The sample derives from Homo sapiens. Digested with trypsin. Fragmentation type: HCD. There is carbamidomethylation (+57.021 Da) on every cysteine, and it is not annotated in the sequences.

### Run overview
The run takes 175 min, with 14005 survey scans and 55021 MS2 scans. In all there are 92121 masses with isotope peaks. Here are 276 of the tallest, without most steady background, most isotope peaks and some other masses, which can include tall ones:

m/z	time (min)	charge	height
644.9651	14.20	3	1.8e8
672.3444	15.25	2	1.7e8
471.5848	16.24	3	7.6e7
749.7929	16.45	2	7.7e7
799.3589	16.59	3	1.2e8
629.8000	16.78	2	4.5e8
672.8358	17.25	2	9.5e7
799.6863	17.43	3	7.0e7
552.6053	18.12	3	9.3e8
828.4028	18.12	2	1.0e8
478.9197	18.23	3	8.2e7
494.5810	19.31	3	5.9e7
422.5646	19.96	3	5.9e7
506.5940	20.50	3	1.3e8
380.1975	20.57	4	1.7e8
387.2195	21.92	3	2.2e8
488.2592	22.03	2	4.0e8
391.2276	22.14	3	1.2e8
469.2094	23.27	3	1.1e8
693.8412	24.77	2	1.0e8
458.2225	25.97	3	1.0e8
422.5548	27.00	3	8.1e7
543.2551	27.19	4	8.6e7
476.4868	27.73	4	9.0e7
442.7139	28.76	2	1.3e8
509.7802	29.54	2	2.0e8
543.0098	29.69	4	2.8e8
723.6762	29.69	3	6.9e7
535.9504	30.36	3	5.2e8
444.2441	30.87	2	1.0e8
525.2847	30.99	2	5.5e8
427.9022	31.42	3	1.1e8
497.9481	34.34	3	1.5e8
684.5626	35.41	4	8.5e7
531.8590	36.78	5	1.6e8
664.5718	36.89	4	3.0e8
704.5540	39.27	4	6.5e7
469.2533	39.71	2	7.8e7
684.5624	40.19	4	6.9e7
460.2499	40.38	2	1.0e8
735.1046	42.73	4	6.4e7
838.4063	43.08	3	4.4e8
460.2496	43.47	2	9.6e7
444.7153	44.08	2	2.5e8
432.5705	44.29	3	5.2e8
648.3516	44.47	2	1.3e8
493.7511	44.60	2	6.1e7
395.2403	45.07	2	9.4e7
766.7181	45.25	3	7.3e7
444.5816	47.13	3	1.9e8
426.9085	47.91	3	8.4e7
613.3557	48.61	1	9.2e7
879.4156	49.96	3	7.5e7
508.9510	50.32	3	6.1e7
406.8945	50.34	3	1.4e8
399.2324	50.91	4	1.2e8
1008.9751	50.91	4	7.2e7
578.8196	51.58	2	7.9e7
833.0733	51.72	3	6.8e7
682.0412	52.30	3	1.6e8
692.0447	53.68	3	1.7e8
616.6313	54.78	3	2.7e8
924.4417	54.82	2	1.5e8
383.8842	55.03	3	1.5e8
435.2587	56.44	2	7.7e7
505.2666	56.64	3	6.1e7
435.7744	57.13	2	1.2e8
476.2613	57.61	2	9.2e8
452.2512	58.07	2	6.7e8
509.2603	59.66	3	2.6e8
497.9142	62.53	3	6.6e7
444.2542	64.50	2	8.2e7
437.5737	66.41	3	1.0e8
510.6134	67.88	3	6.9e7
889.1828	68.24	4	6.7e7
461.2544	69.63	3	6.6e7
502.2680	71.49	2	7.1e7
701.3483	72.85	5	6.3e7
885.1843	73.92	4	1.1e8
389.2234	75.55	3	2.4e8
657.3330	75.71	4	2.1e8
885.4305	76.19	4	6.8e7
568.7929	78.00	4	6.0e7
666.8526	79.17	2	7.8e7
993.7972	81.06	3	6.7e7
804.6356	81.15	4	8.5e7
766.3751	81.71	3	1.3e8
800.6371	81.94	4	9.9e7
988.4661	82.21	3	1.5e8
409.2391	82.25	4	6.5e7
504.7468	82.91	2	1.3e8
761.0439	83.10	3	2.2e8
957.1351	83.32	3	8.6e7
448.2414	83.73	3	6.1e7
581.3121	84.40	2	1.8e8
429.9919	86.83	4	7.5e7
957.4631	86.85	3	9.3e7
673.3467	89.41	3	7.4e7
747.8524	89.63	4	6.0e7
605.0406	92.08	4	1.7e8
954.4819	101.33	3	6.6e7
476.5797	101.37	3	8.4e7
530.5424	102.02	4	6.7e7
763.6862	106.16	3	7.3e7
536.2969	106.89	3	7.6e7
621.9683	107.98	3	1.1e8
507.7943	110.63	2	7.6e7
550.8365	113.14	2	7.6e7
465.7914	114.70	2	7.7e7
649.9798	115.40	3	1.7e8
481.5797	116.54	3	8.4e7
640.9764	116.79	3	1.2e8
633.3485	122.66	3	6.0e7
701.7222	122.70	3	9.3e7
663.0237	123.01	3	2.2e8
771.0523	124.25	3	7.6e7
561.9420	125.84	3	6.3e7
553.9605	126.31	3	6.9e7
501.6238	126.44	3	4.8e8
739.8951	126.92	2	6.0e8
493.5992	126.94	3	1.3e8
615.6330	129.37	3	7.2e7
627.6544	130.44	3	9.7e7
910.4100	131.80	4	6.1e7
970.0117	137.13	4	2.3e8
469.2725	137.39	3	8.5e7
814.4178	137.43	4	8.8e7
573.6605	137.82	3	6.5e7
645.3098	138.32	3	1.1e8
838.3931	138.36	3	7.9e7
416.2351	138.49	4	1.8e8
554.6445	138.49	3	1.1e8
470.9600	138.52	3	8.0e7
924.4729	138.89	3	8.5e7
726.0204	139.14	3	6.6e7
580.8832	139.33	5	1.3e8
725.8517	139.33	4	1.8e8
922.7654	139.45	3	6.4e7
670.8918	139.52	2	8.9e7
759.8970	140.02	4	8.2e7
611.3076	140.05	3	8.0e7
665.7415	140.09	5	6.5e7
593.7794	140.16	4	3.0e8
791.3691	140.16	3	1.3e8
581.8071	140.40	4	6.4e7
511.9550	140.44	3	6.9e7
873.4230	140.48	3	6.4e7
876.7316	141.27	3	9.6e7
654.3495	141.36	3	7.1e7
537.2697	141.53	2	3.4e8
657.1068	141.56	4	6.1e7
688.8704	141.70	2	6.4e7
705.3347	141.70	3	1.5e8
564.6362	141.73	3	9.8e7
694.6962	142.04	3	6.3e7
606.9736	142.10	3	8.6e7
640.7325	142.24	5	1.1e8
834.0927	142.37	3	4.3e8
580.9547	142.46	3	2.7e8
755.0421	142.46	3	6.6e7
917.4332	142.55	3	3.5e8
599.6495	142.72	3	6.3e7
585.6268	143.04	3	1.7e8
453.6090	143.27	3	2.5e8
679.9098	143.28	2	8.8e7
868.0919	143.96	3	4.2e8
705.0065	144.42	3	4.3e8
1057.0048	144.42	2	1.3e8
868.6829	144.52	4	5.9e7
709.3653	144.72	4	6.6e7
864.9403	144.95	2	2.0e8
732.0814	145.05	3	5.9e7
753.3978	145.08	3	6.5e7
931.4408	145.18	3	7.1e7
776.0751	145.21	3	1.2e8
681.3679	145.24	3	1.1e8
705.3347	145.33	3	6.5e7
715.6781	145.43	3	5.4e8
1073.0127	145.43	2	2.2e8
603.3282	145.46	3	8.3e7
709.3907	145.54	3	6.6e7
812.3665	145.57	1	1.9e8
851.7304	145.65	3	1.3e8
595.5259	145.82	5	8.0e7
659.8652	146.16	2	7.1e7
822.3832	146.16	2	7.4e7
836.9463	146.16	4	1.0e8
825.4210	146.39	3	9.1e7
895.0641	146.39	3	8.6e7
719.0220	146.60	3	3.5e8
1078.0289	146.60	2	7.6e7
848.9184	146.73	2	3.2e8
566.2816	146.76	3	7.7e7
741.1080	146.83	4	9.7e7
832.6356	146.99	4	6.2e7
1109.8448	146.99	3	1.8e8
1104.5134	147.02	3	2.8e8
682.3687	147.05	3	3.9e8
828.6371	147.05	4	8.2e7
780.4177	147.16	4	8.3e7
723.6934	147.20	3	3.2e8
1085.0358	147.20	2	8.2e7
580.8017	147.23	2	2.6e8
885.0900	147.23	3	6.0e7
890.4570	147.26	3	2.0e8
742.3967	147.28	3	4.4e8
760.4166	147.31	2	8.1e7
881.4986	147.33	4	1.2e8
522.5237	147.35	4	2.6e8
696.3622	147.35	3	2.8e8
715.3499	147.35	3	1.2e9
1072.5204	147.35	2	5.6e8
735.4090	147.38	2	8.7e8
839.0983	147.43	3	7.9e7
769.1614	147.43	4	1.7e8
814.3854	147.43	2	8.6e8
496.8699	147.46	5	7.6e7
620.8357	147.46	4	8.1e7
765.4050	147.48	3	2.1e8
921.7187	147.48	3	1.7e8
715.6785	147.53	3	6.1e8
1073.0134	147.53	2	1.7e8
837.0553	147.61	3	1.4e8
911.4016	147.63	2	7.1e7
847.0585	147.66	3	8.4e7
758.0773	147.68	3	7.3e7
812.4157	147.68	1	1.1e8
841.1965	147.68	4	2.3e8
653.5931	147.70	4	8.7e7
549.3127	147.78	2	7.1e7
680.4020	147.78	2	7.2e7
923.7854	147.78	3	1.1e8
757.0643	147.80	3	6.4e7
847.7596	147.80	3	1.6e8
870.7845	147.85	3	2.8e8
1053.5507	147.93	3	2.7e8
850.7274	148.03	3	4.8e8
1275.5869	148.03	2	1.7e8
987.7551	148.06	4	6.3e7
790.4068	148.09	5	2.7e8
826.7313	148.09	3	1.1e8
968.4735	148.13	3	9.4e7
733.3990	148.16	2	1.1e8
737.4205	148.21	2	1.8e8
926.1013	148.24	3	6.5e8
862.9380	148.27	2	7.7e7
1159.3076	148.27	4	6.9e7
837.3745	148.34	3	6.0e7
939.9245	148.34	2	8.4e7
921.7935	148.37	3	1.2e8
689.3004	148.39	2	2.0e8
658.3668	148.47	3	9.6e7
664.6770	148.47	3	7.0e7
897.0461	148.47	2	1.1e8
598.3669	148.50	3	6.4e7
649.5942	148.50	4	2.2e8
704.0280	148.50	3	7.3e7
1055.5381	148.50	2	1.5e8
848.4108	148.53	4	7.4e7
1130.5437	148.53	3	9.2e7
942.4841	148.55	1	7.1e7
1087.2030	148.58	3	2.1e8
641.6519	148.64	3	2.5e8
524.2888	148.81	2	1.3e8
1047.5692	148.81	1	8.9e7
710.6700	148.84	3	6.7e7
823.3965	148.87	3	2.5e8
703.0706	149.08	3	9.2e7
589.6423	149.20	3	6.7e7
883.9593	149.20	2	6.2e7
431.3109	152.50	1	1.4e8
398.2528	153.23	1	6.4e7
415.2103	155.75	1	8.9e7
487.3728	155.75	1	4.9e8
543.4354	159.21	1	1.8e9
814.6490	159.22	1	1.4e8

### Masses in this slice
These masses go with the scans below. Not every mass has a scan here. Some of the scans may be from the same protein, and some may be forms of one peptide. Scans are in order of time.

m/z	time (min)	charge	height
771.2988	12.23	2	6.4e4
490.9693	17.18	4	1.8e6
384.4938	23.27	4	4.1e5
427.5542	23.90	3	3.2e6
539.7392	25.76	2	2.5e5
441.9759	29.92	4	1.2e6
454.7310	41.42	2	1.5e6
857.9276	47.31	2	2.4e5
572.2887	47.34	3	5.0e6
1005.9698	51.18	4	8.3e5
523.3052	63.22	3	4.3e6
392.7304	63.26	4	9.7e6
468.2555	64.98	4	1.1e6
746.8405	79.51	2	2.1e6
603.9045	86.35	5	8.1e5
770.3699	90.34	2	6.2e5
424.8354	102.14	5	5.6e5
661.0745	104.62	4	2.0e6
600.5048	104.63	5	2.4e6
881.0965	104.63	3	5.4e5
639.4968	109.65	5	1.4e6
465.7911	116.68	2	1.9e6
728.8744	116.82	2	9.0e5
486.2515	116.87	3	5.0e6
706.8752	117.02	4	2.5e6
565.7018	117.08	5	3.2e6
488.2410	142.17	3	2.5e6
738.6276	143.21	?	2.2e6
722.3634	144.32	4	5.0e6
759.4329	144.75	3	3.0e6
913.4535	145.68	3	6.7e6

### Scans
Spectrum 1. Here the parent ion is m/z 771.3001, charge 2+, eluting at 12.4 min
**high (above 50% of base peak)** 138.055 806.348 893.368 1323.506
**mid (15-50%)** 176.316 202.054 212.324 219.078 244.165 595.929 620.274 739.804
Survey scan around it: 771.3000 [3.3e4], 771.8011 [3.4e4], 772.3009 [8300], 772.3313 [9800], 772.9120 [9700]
Top candidate: AM(ox)GDEESGESDSSPK 0.90
Explained peaks:
| m/z | ion |
|---|---|
| 219.078 | b2 |
| 244.165 | y2 |
| 806.348 | y8 |
| 893.368 | y9 |
| 1323.506 | y13 |

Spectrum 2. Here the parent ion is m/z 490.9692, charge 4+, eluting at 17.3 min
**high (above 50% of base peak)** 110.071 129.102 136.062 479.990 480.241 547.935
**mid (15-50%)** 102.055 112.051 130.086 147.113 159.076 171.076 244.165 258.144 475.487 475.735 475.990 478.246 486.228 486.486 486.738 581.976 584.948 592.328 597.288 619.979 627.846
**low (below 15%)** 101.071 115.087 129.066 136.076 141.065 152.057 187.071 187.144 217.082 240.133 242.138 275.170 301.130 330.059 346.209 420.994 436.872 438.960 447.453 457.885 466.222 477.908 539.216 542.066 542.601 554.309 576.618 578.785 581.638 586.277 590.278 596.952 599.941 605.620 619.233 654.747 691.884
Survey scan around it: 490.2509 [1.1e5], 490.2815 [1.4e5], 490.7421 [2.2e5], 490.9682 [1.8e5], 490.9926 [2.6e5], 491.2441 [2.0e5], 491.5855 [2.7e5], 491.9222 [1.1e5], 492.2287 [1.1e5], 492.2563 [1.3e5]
Top candidate: SSHYDTRDDCAVAHAGAK 0.99
Explained peaks:
| m/z | ion |
|---|---|
| 110.071 | immonium H |
| 129.102 | y1-H2O |
| 130.086 | y1-NH3 |
| 136.076 | immonium Y |
| 147.113 | y1 |
| 242.138 | y5++ |
| 258.144 | y3-NH3 |
| 275.170 | y3 |
| 346.209 | y4 |
| 447.453 | y16++++ |
| 457.885 | y13+++ |
| 539.216 | b9++ |
| 554.309 | y6 |
| 619.233 | b10++ |
| 654.747 | b11++ |

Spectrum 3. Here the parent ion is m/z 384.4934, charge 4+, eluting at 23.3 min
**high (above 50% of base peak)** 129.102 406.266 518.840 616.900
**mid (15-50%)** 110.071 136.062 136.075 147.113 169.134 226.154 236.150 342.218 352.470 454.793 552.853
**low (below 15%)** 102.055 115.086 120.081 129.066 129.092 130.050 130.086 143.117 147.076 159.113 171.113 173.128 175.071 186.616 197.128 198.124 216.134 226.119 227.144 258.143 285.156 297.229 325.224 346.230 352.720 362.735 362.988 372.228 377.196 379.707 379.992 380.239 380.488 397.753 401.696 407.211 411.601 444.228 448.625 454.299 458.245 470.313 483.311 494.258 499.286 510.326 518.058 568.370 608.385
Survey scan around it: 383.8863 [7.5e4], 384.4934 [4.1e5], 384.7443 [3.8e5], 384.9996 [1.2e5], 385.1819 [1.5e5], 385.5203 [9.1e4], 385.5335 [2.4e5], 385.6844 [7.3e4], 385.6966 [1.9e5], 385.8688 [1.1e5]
Top candidate: SSKPVPKPRVGVRK 0.99
Explained peaks:
| m/z | ion |
|---|---|
| 129.102 | y1-H2O |
| 130.086 | y1-NH3 |
| 147.076 | a2 |
| 147.113 | y1 |
| 169.134 | internal PV-CO |
| 175.071 | b2 |
| 197.128 | internal PV |
| 198.124 | internal SK-H2O |
| 216.134 | internal SK |
| 226.154 | internal KP |
| 285.156 | b3-H2O |
| 325.224 | internal KPV |
| 346.230 | y9+++ |
| 362.735 | y13++++ |
| 362.988 | y13++++ isotope |
| 379.992 | parent-H2O++++ |
| 380.239 | parent-NH3++++ |
| 380.488 | parent-NH3++++ isotope |
| 397.753 | y7-NH3++ |
| 406.266 | y7++ |
| 411.601 | y11+++ |
| 454.299 | y12+++ |
| 470.313 | y8++ |
| 483.311 | y13+++ |
| 499.286 | b5 |
| 510.326 | y9-NH3++ |
| 518.840 | y9++ |
| 568.370 | y10++ |
| 608.385 | y11-NH3++ |
| 616.900 | y11++ |

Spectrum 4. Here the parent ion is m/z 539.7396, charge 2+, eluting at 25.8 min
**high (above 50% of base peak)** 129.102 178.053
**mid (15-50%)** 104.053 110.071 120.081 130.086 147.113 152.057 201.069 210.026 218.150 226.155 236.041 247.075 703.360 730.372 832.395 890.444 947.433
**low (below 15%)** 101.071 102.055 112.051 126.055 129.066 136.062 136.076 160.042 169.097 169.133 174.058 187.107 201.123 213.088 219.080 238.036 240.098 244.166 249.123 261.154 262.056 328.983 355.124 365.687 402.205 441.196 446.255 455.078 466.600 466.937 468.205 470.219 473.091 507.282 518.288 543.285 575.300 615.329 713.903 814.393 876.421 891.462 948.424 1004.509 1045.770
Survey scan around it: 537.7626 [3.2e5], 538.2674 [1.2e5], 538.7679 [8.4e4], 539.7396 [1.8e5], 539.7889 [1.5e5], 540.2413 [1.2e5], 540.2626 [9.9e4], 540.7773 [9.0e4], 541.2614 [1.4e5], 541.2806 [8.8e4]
Top candidate: MDEQEDLAK 0.99
Explained peaks:
| m/z | ion |
|---|---|
| 101.071 | immonium Q |
| 102.055 | immonium E |
| 104.053 | immonium M |
| 129.102 | y1-H2O |
| 130.086 | y1-NH3 |
| 147.113 | y1 |
| 201.123 | y2-NH3 |
| 218.150 | y2 |
| 219.080 | a2 |
| 247.075 | b2 |
| 446.255 | y4 |
| 575.300 | y5 |
| 703.360 | y6 |
| 814.393 | y7-H2O |
| 832.395 | y7 |
| 947.433 | y8 |

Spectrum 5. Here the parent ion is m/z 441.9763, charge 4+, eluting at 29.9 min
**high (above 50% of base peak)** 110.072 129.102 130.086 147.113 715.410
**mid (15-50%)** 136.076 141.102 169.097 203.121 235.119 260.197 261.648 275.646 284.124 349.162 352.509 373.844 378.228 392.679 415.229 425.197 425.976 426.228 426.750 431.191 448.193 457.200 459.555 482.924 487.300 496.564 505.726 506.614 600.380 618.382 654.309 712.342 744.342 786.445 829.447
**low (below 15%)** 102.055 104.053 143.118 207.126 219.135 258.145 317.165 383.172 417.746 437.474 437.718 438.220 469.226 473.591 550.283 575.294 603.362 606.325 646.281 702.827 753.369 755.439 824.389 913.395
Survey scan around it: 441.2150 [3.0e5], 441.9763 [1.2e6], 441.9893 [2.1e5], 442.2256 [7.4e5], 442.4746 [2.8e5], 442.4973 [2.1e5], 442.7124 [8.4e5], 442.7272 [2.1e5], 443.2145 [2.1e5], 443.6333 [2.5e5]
Top candidate: HRAGQM(ox)SEPHSGLTLK 0.99
Explained peaks:
| m/z | ion |
|---|---|
| 102.055 | immonium E |
| 104.053 | immonium M |
| 110.072 | immonium H |
| 129.102 | y1-H2O |
| 130.086 | y1-NH3 |
| 147.113 | y1 |
| 207.126 | internal PH-CO |
| 235.119 | internal PH |
| 258.145 | internal SGL |
| 260.197 | y2 |
| 275.646 | b5++ |
| 349.162 | b6++ |
| 378.228 | y7++ |
| 383.172 | b10+++ |
| 392.679 | b7++ |
| 417.746 | y8-H2O++ |
| 425.976 | parent-CH4SO++++ |
| 426.228 | parent-CH4SO++++ isotope |
| 426.750 | y8++ |
| 431.191 | b12+++ |
| 437.474 | parent-H2O++++ |
| 437.718 | parent-NH3++++ |
| 448.193 | b8-H2O++ |
| 457.200 | b8++ |
| 505.726 | b9++ |
| 550.283 | b5 |
| 618.382 | y6 |
| 646.281 | b12++ |
| 702.827 | b13++ |
| 744.342 | b14-H2O++ |
| 755.439 | y7 |
| 913.395 | b8 |

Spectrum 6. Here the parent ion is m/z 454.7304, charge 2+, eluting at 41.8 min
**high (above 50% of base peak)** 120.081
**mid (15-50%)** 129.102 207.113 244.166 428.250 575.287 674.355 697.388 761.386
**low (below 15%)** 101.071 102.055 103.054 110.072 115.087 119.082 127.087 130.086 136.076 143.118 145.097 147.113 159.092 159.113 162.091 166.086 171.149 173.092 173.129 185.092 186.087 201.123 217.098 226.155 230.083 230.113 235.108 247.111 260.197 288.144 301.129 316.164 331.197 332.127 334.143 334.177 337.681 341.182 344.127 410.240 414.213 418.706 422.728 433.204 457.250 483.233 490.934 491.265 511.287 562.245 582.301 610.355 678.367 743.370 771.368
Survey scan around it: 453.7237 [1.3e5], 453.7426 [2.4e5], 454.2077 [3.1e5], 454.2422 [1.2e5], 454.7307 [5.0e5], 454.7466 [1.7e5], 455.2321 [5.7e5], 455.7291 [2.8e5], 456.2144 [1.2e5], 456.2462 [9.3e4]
Top candidate: FSVM(ox)PSPK 0.99
Explained peaks:
| m/z | ion |
|---|---|
| 120.081 | immonium F |
| 129.102 | y1-H2O |
| 130.086 | y1-NH3 |
| 147.113 | y1 |
| 185.092 | internal PS |
| 207.113 | a2 |
| 217.098 | b2-H2O |
| 226.155 | y2-H2O |
| 235.108 | b2 |
| 244.166 | y2 |
| 247.111 | internal VM(ox) |
| 288.144 | y5++ |
| 316.164 | b3-H2O |
| 331.197 | y3 |
| 332.127 | internal M(ox)PS |
| 334.143 | internal SVM(ox) |
| 334.177 | b3 |
| 337.681 | y6++ |
| 410.240 | y4-H2O |
| 422.728 | parent-CH4SO++ |
| 428.250 | y4 |
| 511.287 | y5-CH4SO |
| 575.287 | y5 |
| 610.355 | y6-CH4SO |
| 674.355 | y6 |
| 697.388 | y7-CH4SO |
| 743.370 | y7-H2O |
| 761.386 | y7 |

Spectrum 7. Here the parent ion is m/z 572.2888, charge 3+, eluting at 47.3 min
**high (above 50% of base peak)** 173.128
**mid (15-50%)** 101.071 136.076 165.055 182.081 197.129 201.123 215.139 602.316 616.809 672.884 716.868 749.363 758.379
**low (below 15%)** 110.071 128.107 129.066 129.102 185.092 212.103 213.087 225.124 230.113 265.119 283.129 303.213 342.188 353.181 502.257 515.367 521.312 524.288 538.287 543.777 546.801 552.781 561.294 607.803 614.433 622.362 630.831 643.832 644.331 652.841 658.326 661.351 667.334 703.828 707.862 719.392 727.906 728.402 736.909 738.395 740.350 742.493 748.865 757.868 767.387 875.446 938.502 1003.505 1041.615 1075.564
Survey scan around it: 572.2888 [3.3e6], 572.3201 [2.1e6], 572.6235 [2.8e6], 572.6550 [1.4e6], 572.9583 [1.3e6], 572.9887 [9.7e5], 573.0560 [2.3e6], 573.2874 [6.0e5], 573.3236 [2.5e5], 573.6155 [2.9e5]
Top candidate: SIGQRPLGEHQTQTY 0.99
Explained peaks:
| m/z | ion |
|---|---|
| 101.071 | immonium Q |
| 110.071 | immonium H |
| 136.076 | immonium Y |
| 173.128 | a2 |
| 182.081 | y1 |
| 201.123 | b2 |
| 212.103 | internal QT-H2O |
| 230.113 | internal QT |
| 265.119 | y2-H2O |
| 283.129 | y2 |
| 342.188 | internal GQR |
| 524.288 | b5-H2O |
| 538.287 | b10++ |
| 602.316 | b11++ |
| 643.832 | b12-H2O++ |
| 644.331 | b12-NH3++ |
| 652.841 | b12++ |
| 707.862 | b13-H2O++ |
| 716.868 | b13++ |
| 748.865 | y13-H2O++ |
| 749.363 | y13-NH3++ |
| 757.868 | y13++ |
| 758.379 | b14-H2O++ |
| 767.387 | b14++ |
| 938.502 | b9 |
| 1075.564 | b10 |

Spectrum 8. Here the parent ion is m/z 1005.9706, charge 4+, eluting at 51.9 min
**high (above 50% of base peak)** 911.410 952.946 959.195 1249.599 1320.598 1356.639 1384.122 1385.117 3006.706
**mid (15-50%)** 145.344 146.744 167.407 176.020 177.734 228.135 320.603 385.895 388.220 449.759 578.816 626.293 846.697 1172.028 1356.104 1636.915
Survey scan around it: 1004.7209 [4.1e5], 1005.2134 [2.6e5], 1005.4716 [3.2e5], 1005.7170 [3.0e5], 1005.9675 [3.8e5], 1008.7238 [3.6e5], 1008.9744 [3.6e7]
Top candidate: none found

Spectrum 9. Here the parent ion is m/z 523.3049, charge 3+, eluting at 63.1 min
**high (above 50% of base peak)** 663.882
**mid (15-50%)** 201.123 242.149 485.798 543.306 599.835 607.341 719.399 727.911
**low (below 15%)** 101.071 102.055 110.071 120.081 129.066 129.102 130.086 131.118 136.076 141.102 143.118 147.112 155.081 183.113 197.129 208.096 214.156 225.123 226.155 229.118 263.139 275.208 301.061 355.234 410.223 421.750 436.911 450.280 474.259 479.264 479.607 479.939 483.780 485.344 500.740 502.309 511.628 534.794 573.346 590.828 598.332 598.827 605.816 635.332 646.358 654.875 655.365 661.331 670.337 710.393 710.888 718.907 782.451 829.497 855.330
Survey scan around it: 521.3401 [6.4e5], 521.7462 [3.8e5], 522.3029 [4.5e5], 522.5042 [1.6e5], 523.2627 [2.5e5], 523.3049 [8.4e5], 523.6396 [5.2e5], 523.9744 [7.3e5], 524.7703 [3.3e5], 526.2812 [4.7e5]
Top candidate: IQLQDAGRIAAQRK 0.99
Explained peaks:
| m/z | ion |
|---|---|
| 101.071 | immonium Q |
| 129.066 | internal AG |
| 129.102 | y1-H2O |
| 130.086 | y1-NH3 |
| 147.112 | y1 |
| 214.156 | a2 |
| 225.123 | b2-NH3 |
| 242.149 | b2 |
| 355.234 | b3 |
| 450.280 | y8++ |
| 485.798 | y9++ |
| 502.309 | y4 |
| 534.794 | y10-NH3++ |
| 543.306 | y10++ |
| 573.346 | y5 |
| 598.332 | y11-H2O++ |
| 598.827 | y11-NH3++ |
| 607.341 | y11++ |
| 654.875 | y12-H2O++ |
| 655.365 | y12-NH3++ |
| 663.882 | y12++ |
| 718.907 | y13-H2O++ |
| 719.399 | y13-NH3++ |
| 727.911 | y13++ |

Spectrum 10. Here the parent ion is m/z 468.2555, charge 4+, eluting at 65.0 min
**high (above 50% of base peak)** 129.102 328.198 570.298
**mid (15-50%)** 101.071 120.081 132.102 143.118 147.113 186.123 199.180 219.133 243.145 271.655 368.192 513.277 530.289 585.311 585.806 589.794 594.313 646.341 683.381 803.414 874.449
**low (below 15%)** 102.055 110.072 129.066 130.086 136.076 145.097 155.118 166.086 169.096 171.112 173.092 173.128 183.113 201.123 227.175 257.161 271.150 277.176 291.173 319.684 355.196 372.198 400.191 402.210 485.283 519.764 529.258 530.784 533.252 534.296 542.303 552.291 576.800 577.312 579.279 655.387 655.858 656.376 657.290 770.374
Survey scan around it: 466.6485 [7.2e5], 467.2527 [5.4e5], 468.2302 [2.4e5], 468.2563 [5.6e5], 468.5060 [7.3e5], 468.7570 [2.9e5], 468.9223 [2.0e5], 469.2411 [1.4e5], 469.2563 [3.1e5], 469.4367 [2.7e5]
Top candidate: no peptide assigned

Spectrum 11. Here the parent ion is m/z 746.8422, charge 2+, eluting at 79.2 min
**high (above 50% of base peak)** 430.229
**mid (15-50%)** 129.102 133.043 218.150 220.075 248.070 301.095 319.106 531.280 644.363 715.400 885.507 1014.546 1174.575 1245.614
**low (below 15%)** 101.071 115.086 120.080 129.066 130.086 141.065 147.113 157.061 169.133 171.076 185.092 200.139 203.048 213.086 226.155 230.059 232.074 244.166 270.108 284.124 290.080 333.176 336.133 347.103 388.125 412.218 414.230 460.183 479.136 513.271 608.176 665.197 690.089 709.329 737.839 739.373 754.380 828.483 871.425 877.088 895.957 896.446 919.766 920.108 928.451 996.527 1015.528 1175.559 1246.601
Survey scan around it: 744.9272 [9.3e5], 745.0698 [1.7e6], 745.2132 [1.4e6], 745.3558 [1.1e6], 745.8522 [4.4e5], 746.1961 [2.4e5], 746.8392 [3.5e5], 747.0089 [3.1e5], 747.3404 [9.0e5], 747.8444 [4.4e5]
Top candidate: CSACEGLALTPDAK 0.99
Explained peaks:
| m/z | ion |
|---|---|
| 129.102 | y1-H2O |
| 130.086 | y1-NH3 |
| 133.043 | a1 |
| 147.113 | y1 |
| 185.092 | internal PD-CO |
| 200.139 | y2-H2O |
| 213.086 | internal PD |
| 218.150 | y2 |
| 220.075 | a2 |
| 230.059 | b2-H2O |
| 232.074 | internal AC |
| 248.070 | b2 |
| 284.124 | internal PDA |
| 290.080 | internal CE |
| 301.095 | b3-H2O |
| 319.106 | b3 |
| 333.176 | y3 |
| 347.103 | internal CEG |
| 412.218 | y4-H2O |
| 430.229 | y4 |
| 460.183 | internal CEGL |
| 479.136 | b4 |
| 513.271 | y5-H2O |
| 531.280 | y5 |
| 608.176 | b5 |
| 644.363 | y6 |
| 665.197 | b6 |
| 715.400 | y7 |
| 737.839 | parent-H2O++ |
| 828.483 | y8 |
| 885.507 | y9 |
| 996.527 | y10-H2O |
| 1014.546 | y10 |
| 1174.575 | y11 |
| 1245.614 | y12 |

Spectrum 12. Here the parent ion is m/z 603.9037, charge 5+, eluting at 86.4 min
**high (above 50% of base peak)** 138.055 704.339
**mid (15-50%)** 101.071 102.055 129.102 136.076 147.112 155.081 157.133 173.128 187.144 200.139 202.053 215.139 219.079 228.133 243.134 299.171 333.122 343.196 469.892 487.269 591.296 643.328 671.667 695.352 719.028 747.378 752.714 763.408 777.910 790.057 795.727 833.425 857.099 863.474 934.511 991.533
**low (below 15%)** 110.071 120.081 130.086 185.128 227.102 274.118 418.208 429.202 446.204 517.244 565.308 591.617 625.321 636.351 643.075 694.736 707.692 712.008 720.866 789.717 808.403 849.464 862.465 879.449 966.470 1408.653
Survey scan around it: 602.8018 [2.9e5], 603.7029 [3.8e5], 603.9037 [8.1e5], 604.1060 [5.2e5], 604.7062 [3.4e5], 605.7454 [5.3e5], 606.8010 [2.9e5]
Top candidate: AM(ox)NLALETAAAQRHLPESQSSSVRTSDK isolated at M+1 0.98
Explained peaks:
| m/z | ion |
|---|---|
| 101.071 | immonium Q |
| 102.055 | immonium E |
| 110.071 | immonium H |
| 129.102 | y1-H2O |
| 130.086 | y1-NH3 |
| 147.112 | y1 |
| 155.081 | b2-CH4SO |
| 219.079 | b2 |
| 299.171 | internal NLA |
| 333.122 | b3 |
| 418.208 | a4 |
| 446.204 | b4 |
| 469.892 | y13+++ |
| 517.244 | b5 |
| 591.296 | y11++ |
| 671.667 | y18+++ |
| 695.352 | y19+++ |
| 704.339 | y13++ |
| 719.028 | y20+++ |
| 752.714 | y21+++ |
| 795.727 | y22+++ |
| 833.425 | y23+++ |
| 857.099 | y24+++ |
| 879.449 | y8 |
| 966.470 | y9 |

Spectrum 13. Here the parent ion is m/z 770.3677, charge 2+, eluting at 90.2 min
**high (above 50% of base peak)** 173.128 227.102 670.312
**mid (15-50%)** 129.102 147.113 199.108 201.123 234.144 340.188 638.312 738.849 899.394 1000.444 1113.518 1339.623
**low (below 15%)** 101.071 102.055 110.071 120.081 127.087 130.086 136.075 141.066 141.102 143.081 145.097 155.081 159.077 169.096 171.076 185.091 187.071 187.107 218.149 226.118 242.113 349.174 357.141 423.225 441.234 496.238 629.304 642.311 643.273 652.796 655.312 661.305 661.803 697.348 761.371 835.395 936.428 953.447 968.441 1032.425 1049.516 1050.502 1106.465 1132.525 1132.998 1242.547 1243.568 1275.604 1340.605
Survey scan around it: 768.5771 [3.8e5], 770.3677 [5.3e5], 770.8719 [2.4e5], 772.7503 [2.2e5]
Top candidate: TVPELTQQM(ox)FDSK 0.99
Explained peaks:
| m/z | ion |
|---|---|
| 101.071 | immonium Q |
| 102.055 | immonium E |
| 120.081 | immonium F |
| 129.102 | y1-H2O |
| 130.086 | y1-NH3 |
| 147.113 | y1 |
| 173.128 | a2 |
| 199.108 | internal PE-CO |
| 201.123 | b2 |
| 227.102 | internal PE |
| 234.144 | y2 |
| 340.188 | internal PEL |
| 349.174 | y3 |
| 441.234 | internal PELT |
| 496.238 | y4 |
| 638.312 | y11-CH4SO++ |
| 643.273 | y5 |
| 661.305 | y11-H2O++ |
| 661.803 | y11-NH3++ |
| 670.312 | y11++ |
| 697.348 | internal PELTQQ |
| 761.371 | parent-H2O++ |
| 835.395 | y7-CH4SO |
| 899.394 | y7 |
| 1000.444 | y8 |
| 1113.518 | y9 |
| 1242.547 | y10 |
| 1339.623 | y11 |

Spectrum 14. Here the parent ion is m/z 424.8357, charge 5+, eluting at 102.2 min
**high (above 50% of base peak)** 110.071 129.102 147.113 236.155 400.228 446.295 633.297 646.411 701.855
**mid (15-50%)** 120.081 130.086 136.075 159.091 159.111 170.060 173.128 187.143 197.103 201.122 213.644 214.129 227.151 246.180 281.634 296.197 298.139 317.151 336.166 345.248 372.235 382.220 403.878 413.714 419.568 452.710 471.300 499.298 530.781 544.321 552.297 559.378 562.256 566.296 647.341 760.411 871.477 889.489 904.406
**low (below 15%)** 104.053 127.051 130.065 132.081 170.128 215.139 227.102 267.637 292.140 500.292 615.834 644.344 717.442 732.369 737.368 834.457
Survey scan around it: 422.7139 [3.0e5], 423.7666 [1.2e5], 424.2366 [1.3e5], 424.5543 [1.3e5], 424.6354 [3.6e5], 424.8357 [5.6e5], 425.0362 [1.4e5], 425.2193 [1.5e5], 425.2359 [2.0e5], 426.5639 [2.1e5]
Top candidate: GRVSVPTHPEAVGDASLTVVK isolated at M+1 0.99
Explained peaks:
| m/z | ion |
|---|---|
| 110.071 | immonium H |
| 129.102 | y1-H2O |
| 130.086 | y1-NH3 |
| 147.113 | y1 |
| 173.128 | y3++ |
| 197.103 | b2-NH3 |
| 201.122 | internal SL |
| 214.129 | b2 |
| 215.139 | y4-NH3++ |
| 227.102 | internal PE |
| 246.180 | y2 |
| 298.139 | internal PEA |
| 336.166 | internal PTH |
| 345.248 | y3 |
| 372.235 | a4 |
| 382.220 | b4-H2O |
| 400.228 | b4 |
| 446.295 | y4 |
| 471.300 | a5 |
| 499.298 | b5 |
| 530.781 | b10++ |
| 559.378 | y5 |
| 566.296 | b11++ |
| 615.834 | b12++ |
| 633.297 | internal PTHPEA |
| 644.344 | b13++ |
| 646.411 | y6 |
| 701.855 | b14++ |
| 717.442 | y7 |
| 737.368 | b15++ |
| 834.457 | b8 |
| 871.477 | y9-H2O |
| 889.489 | y9 |

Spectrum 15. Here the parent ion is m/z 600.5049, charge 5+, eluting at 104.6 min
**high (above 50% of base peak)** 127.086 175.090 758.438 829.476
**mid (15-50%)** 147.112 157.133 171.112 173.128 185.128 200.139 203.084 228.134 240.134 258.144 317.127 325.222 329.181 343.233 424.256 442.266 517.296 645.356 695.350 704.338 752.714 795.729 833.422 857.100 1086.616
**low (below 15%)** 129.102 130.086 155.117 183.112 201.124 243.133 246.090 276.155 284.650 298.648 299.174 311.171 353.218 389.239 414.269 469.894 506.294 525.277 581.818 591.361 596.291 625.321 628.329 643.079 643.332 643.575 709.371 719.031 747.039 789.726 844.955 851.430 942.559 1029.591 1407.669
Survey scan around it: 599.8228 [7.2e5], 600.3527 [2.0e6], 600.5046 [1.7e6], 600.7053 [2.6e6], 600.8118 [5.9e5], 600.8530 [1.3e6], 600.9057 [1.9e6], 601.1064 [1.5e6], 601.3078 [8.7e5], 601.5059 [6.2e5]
Top candidate: AMNLALETAAAQRHLPESQSSSVRTSDK 0.90
Explained peaks:
| m/z | ion |
|---|---|
| 129.102 | y1-H2O |
| 130.086 | y1-NH3 |
| 147.112 | y1 |
| 175.090 | y3++ |
| 203.084 | b2 |
| 317.127 | b3 |
| 469.894 | y13+++ |
| 695.350 | y19+++ |
| 704.338 | y13++ |
| 719.031 | y20+++ |
| 752.714 | y21+++ |
| 795.729 | y22+++ |
| 833.422 | y23+++ |
| 844.955 | b16++ |
| 857.100 | y24+++ |
| 1407.669 | y13 |

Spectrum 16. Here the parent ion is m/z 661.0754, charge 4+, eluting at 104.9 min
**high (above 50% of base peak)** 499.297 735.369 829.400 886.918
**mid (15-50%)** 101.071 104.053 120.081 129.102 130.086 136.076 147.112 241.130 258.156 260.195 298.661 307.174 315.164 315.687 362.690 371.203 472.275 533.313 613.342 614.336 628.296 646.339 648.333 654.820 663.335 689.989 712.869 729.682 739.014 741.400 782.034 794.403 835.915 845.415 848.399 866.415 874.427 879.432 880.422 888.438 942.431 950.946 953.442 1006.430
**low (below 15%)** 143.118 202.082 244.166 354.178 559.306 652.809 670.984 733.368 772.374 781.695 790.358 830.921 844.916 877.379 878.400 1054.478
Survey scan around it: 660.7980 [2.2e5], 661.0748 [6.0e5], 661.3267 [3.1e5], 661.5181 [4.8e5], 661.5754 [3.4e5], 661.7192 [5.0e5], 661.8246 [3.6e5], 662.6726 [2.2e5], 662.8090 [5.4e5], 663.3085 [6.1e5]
Top candidate: TRLQNQQN(deam)GQRVYTSMSDCLIK 0.99
Explained peaks:
| m/z | ion |
|---|---|
| 101.071 | immonium Q |
| 104.053 | immonium M |
| 129.102 | y1-H2O |
| 130.086 | y1-NH3 |
| 136.076 | immonium Y |
| 147.112 | y1 |
| 241.130 | b2-NH3 |
| 258.156 | b2 |
| 260.195 | y2 |
| 298.661 | b5-NH3++ |
| 307.174 | b5++ |
| 362.690 | b6-NH3++ |
| 371.203 | b6++ |
| 499.297 | b4 |
| 533.313 | y4 |
| 613.342 | b5 |
| 648.333 | y5 |
| 654.820 | b11-NH3++ |
| 663.335 | b11++ |
| 712.869 | b12++ |
| 735.369 | y6 |
| 741.400 | b6 |
| 794.403 | b13++ |
| 829.400 | y14++ |
| 835.915 | b14-H2O++ |
| 844.916 | b14++ |
| 845.415 | b14++ isotope |
| 848.399 | y7-H2O |
| 866.415 | y7 |
| 878.400 | y15-NH3++ |
| 879.432 | b15-H2O++ |
| 886.918 | y15++ |
| 888.438 | b15++ |
| 942.431 | y16-NH3++ |
| 950.946 | y16++ |
| 953.442 | y8 |
| 1054.478 | y9 |

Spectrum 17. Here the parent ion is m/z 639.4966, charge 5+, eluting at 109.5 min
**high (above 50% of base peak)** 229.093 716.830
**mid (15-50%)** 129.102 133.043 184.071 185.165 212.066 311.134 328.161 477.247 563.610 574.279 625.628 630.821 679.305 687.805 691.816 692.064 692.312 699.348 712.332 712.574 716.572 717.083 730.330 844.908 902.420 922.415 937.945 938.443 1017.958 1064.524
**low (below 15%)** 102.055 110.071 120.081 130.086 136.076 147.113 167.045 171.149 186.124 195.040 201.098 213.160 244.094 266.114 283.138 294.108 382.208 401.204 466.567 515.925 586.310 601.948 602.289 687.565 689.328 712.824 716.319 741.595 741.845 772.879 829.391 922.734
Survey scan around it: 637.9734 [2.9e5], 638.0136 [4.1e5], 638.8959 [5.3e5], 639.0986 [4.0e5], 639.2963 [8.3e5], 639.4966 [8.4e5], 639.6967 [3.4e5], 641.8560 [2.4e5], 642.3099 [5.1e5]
Top candidate: NNVVGRLCNECADGSFHLSTRNPDGCLK isolated at M+3 0.75; else NNVVGRLCN(deam)ECADGSFHLSTRNPDGCLK isolated at M+2 0.15
Explained peaks (top candidate):
| m/z | ion |
|---|---|
| 102.055 | immonium E |
| 110.071 | immonium H |
| 120.081 | immonium F |
| 129.102 | y1-H2O |
| 130.086 | y1-NH3 |
| 133.043 | immonium C(cam) |
| 147.113 | y1 |
| 201.098 | a2 |
| 212.066 | b2-NH3 |
| 229.093 | b2 |
| 244.094 | internal NE |
| 311.134 | b3-NH3 |
| 328.161 | b3 |
| 466.567 | y12+++ |
| 477.247 | y4 |
| 563.610 | y15+++ |
| 574.279 | y10++ |
| 601.948 | y16+++ |
| 625.628 | y17+++ |
| 630.821 | y11++ |
| 689.328 | y6 |
| 699.348 | y12++ |
| 772.879 | y13++ |
| 844.908 | y15++ |
| 902.420 | y16++ |
| 937.945 | y17++ |
| 938.443 | y17++ isotope |
| 1017.958 | y18++ |

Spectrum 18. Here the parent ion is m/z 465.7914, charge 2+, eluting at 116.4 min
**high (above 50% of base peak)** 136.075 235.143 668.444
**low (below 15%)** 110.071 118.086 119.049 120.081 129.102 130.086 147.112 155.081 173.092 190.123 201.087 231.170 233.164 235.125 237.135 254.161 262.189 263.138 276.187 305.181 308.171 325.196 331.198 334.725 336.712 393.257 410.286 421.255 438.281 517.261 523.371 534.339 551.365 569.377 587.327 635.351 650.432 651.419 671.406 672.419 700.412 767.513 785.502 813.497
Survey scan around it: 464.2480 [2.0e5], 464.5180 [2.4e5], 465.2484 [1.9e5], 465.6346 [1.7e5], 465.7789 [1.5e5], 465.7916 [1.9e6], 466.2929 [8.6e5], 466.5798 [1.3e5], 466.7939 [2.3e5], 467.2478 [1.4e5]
Top candidate: YVPRAILV 0.95
Explained peaks:
| m/z | ion |
|---|---|
| 118.086 | y1 |
| 136.075 | immonium Y |
| 231.170 | y2 |
| 235.143 | a2 |
| 254.161 | internal PR |
| 263.138 | b2 |
| 325.196 | internal PRA |
| 334.725 | y6++ |
| 438.281 | internal PRAI |
| 551.365 | internal PRAIL |
| 587.327 | b5 |
| 651.419 | y6-NH3 |
| 668.444 | y6 |
| 672.419 | a6 |
| 700.412 | b6 |
| 767.513 | y7 |
| 785.502 | a7 |
| 813.497 | b7 |

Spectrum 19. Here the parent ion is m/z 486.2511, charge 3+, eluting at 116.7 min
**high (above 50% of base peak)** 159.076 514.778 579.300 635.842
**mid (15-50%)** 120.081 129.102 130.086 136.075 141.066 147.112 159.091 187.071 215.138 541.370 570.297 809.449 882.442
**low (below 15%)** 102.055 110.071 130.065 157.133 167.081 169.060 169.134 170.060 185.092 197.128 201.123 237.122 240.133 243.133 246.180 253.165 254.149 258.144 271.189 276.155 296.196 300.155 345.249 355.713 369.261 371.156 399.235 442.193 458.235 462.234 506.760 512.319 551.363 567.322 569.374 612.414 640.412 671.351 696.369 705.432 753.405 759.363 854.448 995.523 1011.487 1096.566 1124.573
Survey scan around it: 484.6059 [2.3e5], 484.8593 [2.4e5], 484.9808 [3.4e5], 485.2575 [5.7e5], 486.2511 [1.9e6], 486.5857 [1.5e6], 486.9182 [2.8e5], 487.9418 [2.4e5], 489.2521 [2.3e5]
Top candidate: DALELRPAEWEK 0.99
Explained peaks:
| m/z | ion |
|---|---|
| 102.055 | immonium E |
| 129.102 | y1-H2O |
| 130.086 | y1-NH3 |
| 147.112 | y1 |
| 159.076 | a2 |
| 159.091 | immonium W |
| 169.060 | b2-H2O |
| 187.071 | b2 |
| 215.138 | internal LE-CO |
| 243.133 | internal LE |
| 258.144 | y2-H2O |
| 276.155 | y2 |
| 300.155 | b3 |
| 399.235 | internal ELR |
| 458.235 | y7++ |
| 462.234 | y3 |
| 512.319 | internal LELR |
| 514.778 | y8++ |
| 570.297 | y9-H2O++ |
| 579.300 | y9++ |
| 635.842 | y10++ |
| 759.363 | y6 |

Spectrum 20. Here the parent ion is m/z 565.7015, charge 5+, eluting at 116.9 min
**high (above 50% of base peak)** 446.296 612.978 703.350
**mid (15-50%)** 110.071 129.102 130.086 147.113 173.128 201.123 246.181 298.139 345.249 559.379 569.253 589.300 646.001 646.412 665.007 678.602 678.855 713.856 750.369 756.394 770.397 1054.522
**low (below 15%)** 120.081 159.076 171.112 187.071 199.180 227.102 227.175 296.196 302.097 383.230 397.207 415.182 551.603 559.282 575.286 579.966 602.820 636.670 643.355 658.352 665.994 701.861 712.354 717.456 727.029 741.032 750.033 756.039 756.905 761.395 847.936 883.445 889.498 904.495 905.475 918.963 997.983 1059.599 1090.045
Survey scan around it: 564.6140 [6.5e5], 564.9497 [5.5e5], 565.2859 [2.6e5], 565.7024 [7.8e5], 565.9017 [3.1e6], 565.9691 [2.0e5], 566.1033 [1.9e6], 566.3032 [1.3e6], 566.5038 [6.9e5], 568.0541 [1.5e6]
Top candidate: IGQ(deam)DYKGRVSVPTHPEAVGDASLTVVK 0.95
Explained peaks:
| m/z | ion |
|---|---|
| 110.071 | immonium H |
| 129.102 | y1-H2O |
| 130.086 | y1-NH3 |
| 147.113 | y1 |
| 159.076 | internal AS |
| 171.112 | b2 |
| 173.128 | y3++ |
| 187.071 | internal GQ(deam) |
| 201.123 | internal SL |
| 227.102 | internal PE |
| 246.181 | y2 |
| 298.139 | internal PEA |
| 302.097 | internal GQ(deam)D |
| 345.249 | y3 |
| 383.230 | internal VSVP |
| 397.207 | internal PEAV |
| 415.182 | b4 |
| 446.296 | y4 |
| 559.379 | y5 |
| 569.253 | internal PEAVGD |
| 589.300 | b16+++ |
| 602.820 | b11++ |
| 612.978 | b17+++ |
| 643.355 | y13++ |
| 646.001 | b18+++ |
| 646.412 | y6 |
| 665.007 | b19+++ |
| 703.350 | b20+++ |
| 727.029 | b21+++ |
| 756.039 | b22+++ |
| 761.395 | b14-H2O++ |
| 770.397 | b14++ |
| 883.445 | b16++ |
| 889.498 | y9 |
| 918.963 | b17++ |
| 1054.522 | b20++ |
| 1059.599 | y11 |
| 1090.045 | b21++ |

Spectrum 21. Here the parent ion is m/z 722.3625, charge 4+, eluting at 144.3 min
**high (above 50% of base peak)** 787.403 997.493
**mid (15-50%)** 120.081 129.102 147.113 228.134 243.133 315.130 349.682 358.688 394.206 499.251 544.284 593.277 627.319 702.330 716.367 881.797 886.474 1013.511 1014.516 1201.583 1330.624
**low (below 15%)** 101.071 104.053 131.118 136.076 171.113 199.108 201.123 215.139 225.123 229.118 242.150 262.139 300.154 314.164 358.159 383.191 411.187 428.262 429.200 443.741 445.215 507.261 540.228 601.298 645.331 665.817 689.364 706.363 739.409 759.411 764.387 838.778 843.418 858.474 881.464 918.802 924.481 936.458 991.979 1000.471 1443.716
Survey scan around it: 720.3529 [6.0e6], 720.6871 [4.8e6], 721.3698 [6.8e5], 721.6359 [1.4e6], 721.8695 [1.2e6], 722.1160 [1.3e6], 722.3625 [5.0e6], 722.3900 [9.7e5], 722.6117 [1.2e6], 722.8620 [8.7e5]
Top candidate: RSNSVTAAVQADLELEGFPGHITTEDK isolated at M+1 0.99
Explained peaks:
| m/z | ion |
|---|---|
| 101.071 | immonium Q |
| 120.081 | immonium F |
| 129.102 | y1-H2O |
| 147.113 | y1 |
| 171.113 | internal AV |
| 201.123 | internal VT |
| 215.139 | internal IT |
| 225.123 | internal LE-H2O |
| 228.134 | internal VQ |
| 229.118 | internal DL |
| 242.150 | internal AAV |
| 243.133 | internal LE |
| 262.139 | y2 |
| 300.154 | internal ADL |
| 314.164 | b6-H2O++ |
| 315.130 | internal QAD |
| 349.682 | b7-H2O++ |
| 358.159 | internal DLE |
| 358.688 | b7++ |
| 394.206 | b8++ |
| 429.200 | internal ADLE |
| 443.741 | b9++ |
| 445.215 | b4 |
| 499.251 | y9++ |
| 544.284 | b5 |
| 593.277 | y5 |
| 601.298 | y11++ |
| 627.319 | b6-H2O |
| 645.331 | b6 |
| 665.817 | y12++ |
| 706.363 | y6 |
| 716.367 | b7 |
| 759.411 | a8 |
| 787.403 | b8 |
| 843.418 | y7 |
| 858.474 | a9 |
| 886.474 | b9 |
| 936.458 | y17++ |
| 997.493 | y9 |
| 1201.583 | y11 |
| 1330.624 | y12 |
| 1443.716 | y13 |

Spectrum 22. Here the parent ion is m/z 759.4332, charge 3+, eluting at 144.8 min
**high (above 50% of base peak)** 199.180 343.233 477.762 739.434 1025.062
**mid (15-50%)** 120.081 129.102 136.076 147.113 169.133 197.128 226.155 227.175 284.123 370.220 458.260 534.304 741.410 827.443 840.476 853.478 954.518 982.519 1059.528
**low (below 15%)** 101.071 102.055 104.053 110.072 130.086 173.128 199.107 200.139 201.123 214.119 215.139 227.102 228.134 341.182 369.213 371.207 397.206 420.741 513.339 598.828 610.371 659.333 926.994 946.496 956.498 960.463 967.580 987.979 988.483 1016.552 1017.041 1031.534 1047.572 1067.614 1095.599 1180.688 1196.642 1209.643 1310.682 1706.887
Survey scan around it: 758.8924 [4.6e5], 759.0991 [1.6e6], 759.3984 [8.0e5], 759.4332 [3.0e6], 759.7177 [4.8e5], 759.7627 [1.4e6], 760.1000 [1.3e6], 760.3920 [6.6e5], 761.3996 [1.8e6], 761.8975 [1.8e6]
Top candidate: no confident match

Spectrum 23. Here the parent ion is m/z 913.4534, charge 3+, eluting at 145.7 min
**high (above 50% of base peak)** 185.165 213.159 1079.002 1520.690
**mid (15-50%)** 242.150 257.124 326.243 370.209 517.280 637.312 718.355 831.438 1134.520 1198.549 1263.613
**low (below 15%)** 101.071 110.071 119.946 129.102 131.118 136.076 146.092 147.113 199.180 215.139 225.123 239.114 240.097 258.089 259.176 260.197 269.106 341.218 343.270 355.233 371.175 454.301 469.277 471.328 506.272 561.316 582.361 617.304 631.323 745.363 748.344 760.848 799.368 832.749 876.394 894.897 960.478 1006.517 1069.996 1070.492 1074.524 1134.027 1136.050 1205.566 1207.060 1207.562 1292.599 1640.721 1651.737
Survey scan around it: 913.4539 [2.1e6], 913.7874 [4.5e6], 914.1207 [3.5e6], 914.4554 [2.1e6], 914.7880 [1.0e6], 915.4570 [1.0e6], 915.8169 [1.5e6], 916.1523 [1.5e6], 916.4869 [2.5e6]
Top candidate: VIIQQPTGLHMPMSMNELSNPCLK 0.99
Explained peaks:
| m/z | ion |
|---|---|
| 101.071 | immonium Q |
| 110.071 | immonium H |
| 129.102 | y1-H2O |
| 147.113 | y1 |
| 185.165 | a2 |
| 213.159 | b2 |
| 242.150 | internal IQ |
| 257.124 | internal QQ |
| 258.089 | internal PC |
| 260.197 | y2 |
| 269.106 | internal HM |
| 326.243 | b3 |
| 355.233 | internal IIQ |
| 370.209 | internal IQQ |
| 371.175 | internal PCL |
| 454.301 | b4 |
| 506.272 | internal PTGLH |
| 517.280 | y4 |
| 582.361 | b5 |
| 631.323 | y5 |
| 637.312 | internal PTGLHM |
| 718.355 | y6 |
| 760.848 | y13++ |
| 831.438 | y7 |
| 894.897 | y15++ |
| 960.478 | y8 |
| 1069.996 | y19-H2O++ |
| 1070.492 | y19-NH3++ |
| 1074.524 | y9 |
| 1079.002 | y19++ |
| 1134.027 | y20-H2O++ |
| 1134.520 | y20-NH3++ |
| 1198.549 | y21-NH3++ |
| 1205.566 | y10 |
| 1207.060 | y21++ |
| 1207.562 | y21++ isotope |
| 1292.599 | y11 |
| 1520.690 | y13 |
| 1651.737 | y14 |

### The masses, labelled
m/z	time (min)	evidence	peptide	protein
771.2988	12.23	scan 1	AM(ox)GDEESGESDSSPK	DLGAP2
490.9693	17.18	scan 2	SSHYDTRDDCAVAHAGAK	DLGAP2
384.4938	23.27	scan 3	SSKPVPKPRVGVRK	ANKS1A
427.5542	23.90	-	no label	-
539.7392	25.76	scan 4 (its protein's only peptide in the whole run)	MDEQEDLAK	DAAM2 (rests on one peptide)
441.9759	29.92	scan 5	HRAGQM(ox)SEPHSGLTLK	ADGRB3
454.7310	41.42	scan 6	FSVM(ox)PSPK	TUBB2A (or a close relative)
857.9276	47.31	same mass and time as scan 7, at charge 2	SIGQRPLGEHQTQTY	DLGAP2
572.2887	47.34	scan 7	SIGQRPLGEHQTQTY	DLGAP2
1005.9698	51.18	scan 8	no label	-
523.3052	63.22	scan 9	IQLQDAGRIAAQRK	SLC25A22
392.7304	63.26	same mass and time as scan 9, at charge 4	IQLQDAGRIAAQRK	SLC25A22
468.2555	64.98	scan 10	no label	-
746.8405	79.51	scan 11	CSACEGLALTPDAK	DLGAP2
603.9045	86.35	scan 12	AM(ox)NLALETAAAQRHLPESQSSSVRTSDK isolated at M+1	DLGAP2
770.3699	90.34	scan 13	TVPELTQQM(ox)FDSK	TUBB2A (or a close relative)
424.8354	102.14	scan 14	GRVSVPTHPEAVGDASLTVVK isolated at M+1	VCAN
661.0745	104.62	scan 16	TRLQNQQN(deam)GQRVYTSMSDCLIK	SLC25A22
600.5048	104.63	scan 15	AMNLALETAAAQRHLPESQSSSVRTSDK	DLGAP2
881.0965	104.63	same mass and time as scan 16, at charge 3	TRLQNQQN(deam)GQRVYTSMSDCLIK	SLC25A22
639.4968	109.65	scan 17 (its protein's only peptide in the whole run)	NNVVGRLCNECADGSFHLSTRNPDGCLK isolated at M+3 (uncertain)	HSPG2 (rests on one peptide)
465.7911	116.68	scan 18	YVPRAILV	TUBB2A (or a close relative)
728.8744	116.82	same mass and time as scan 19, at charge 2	DALELRPAEWEK	ADGRB3
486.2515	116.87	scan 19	DALELRPAEWEK	ADGRB3
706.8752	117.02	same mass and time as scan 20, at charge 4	IGQ(deam)DYKGRVSVPTHPEAVGDASLTVVK	VCAN
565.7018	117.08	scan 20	IGQ(deam)DYKGRVSVPTHPEAVGDASLTVVK	VCAN
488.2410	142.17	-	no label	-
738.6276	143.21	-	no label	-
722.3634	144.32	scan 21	RSNSVTAAVQADLELEGFPGHITTEDK isolated at M+1	DLGAP2
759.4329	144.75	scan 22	no label	-
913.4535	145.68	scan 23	VIIQQPTGLHMPMSMNELSNPCLK	ADGRB3

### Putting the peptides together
- Scans 1, 2, 7, 11, 12, 15 and 21: 6 peptides of Disks large-associated protein 2 (DLGAP2, Q9P1A6). These scans cover residues 166-183, 350-363, 440-454, 469-483, 671-698 and 768-794 of its 1054 residues.
- Scans 5, 19 and 23: 3 peptides of Adhesion G protein-coupled receptor B3 (ADGRB3, O60242). These scans cover residues 1060-1075, 1248-1271 and 1494-1505 of its 1522 residues.
- Scans 6, 13 and 18: 3 peptides of Tubulin beta-2A chain (TUBB2A, Q13885). These scans cover residues 59-66, 167-174 and 285-297 of its 445 residues. Each could also come from a close relative.
- Scans 9 and 16: 2 peptides of Mitochondrial glutamate carrier 1 (SLC25A22, Q9H936). These scans cover residues 34-55 and 129-142 of its 323 residues.
- Scans 14 and 20: 2 peptides of Versican core protein (VCAN, P13611). These scans cover residues 93-119 of its 3396 residues.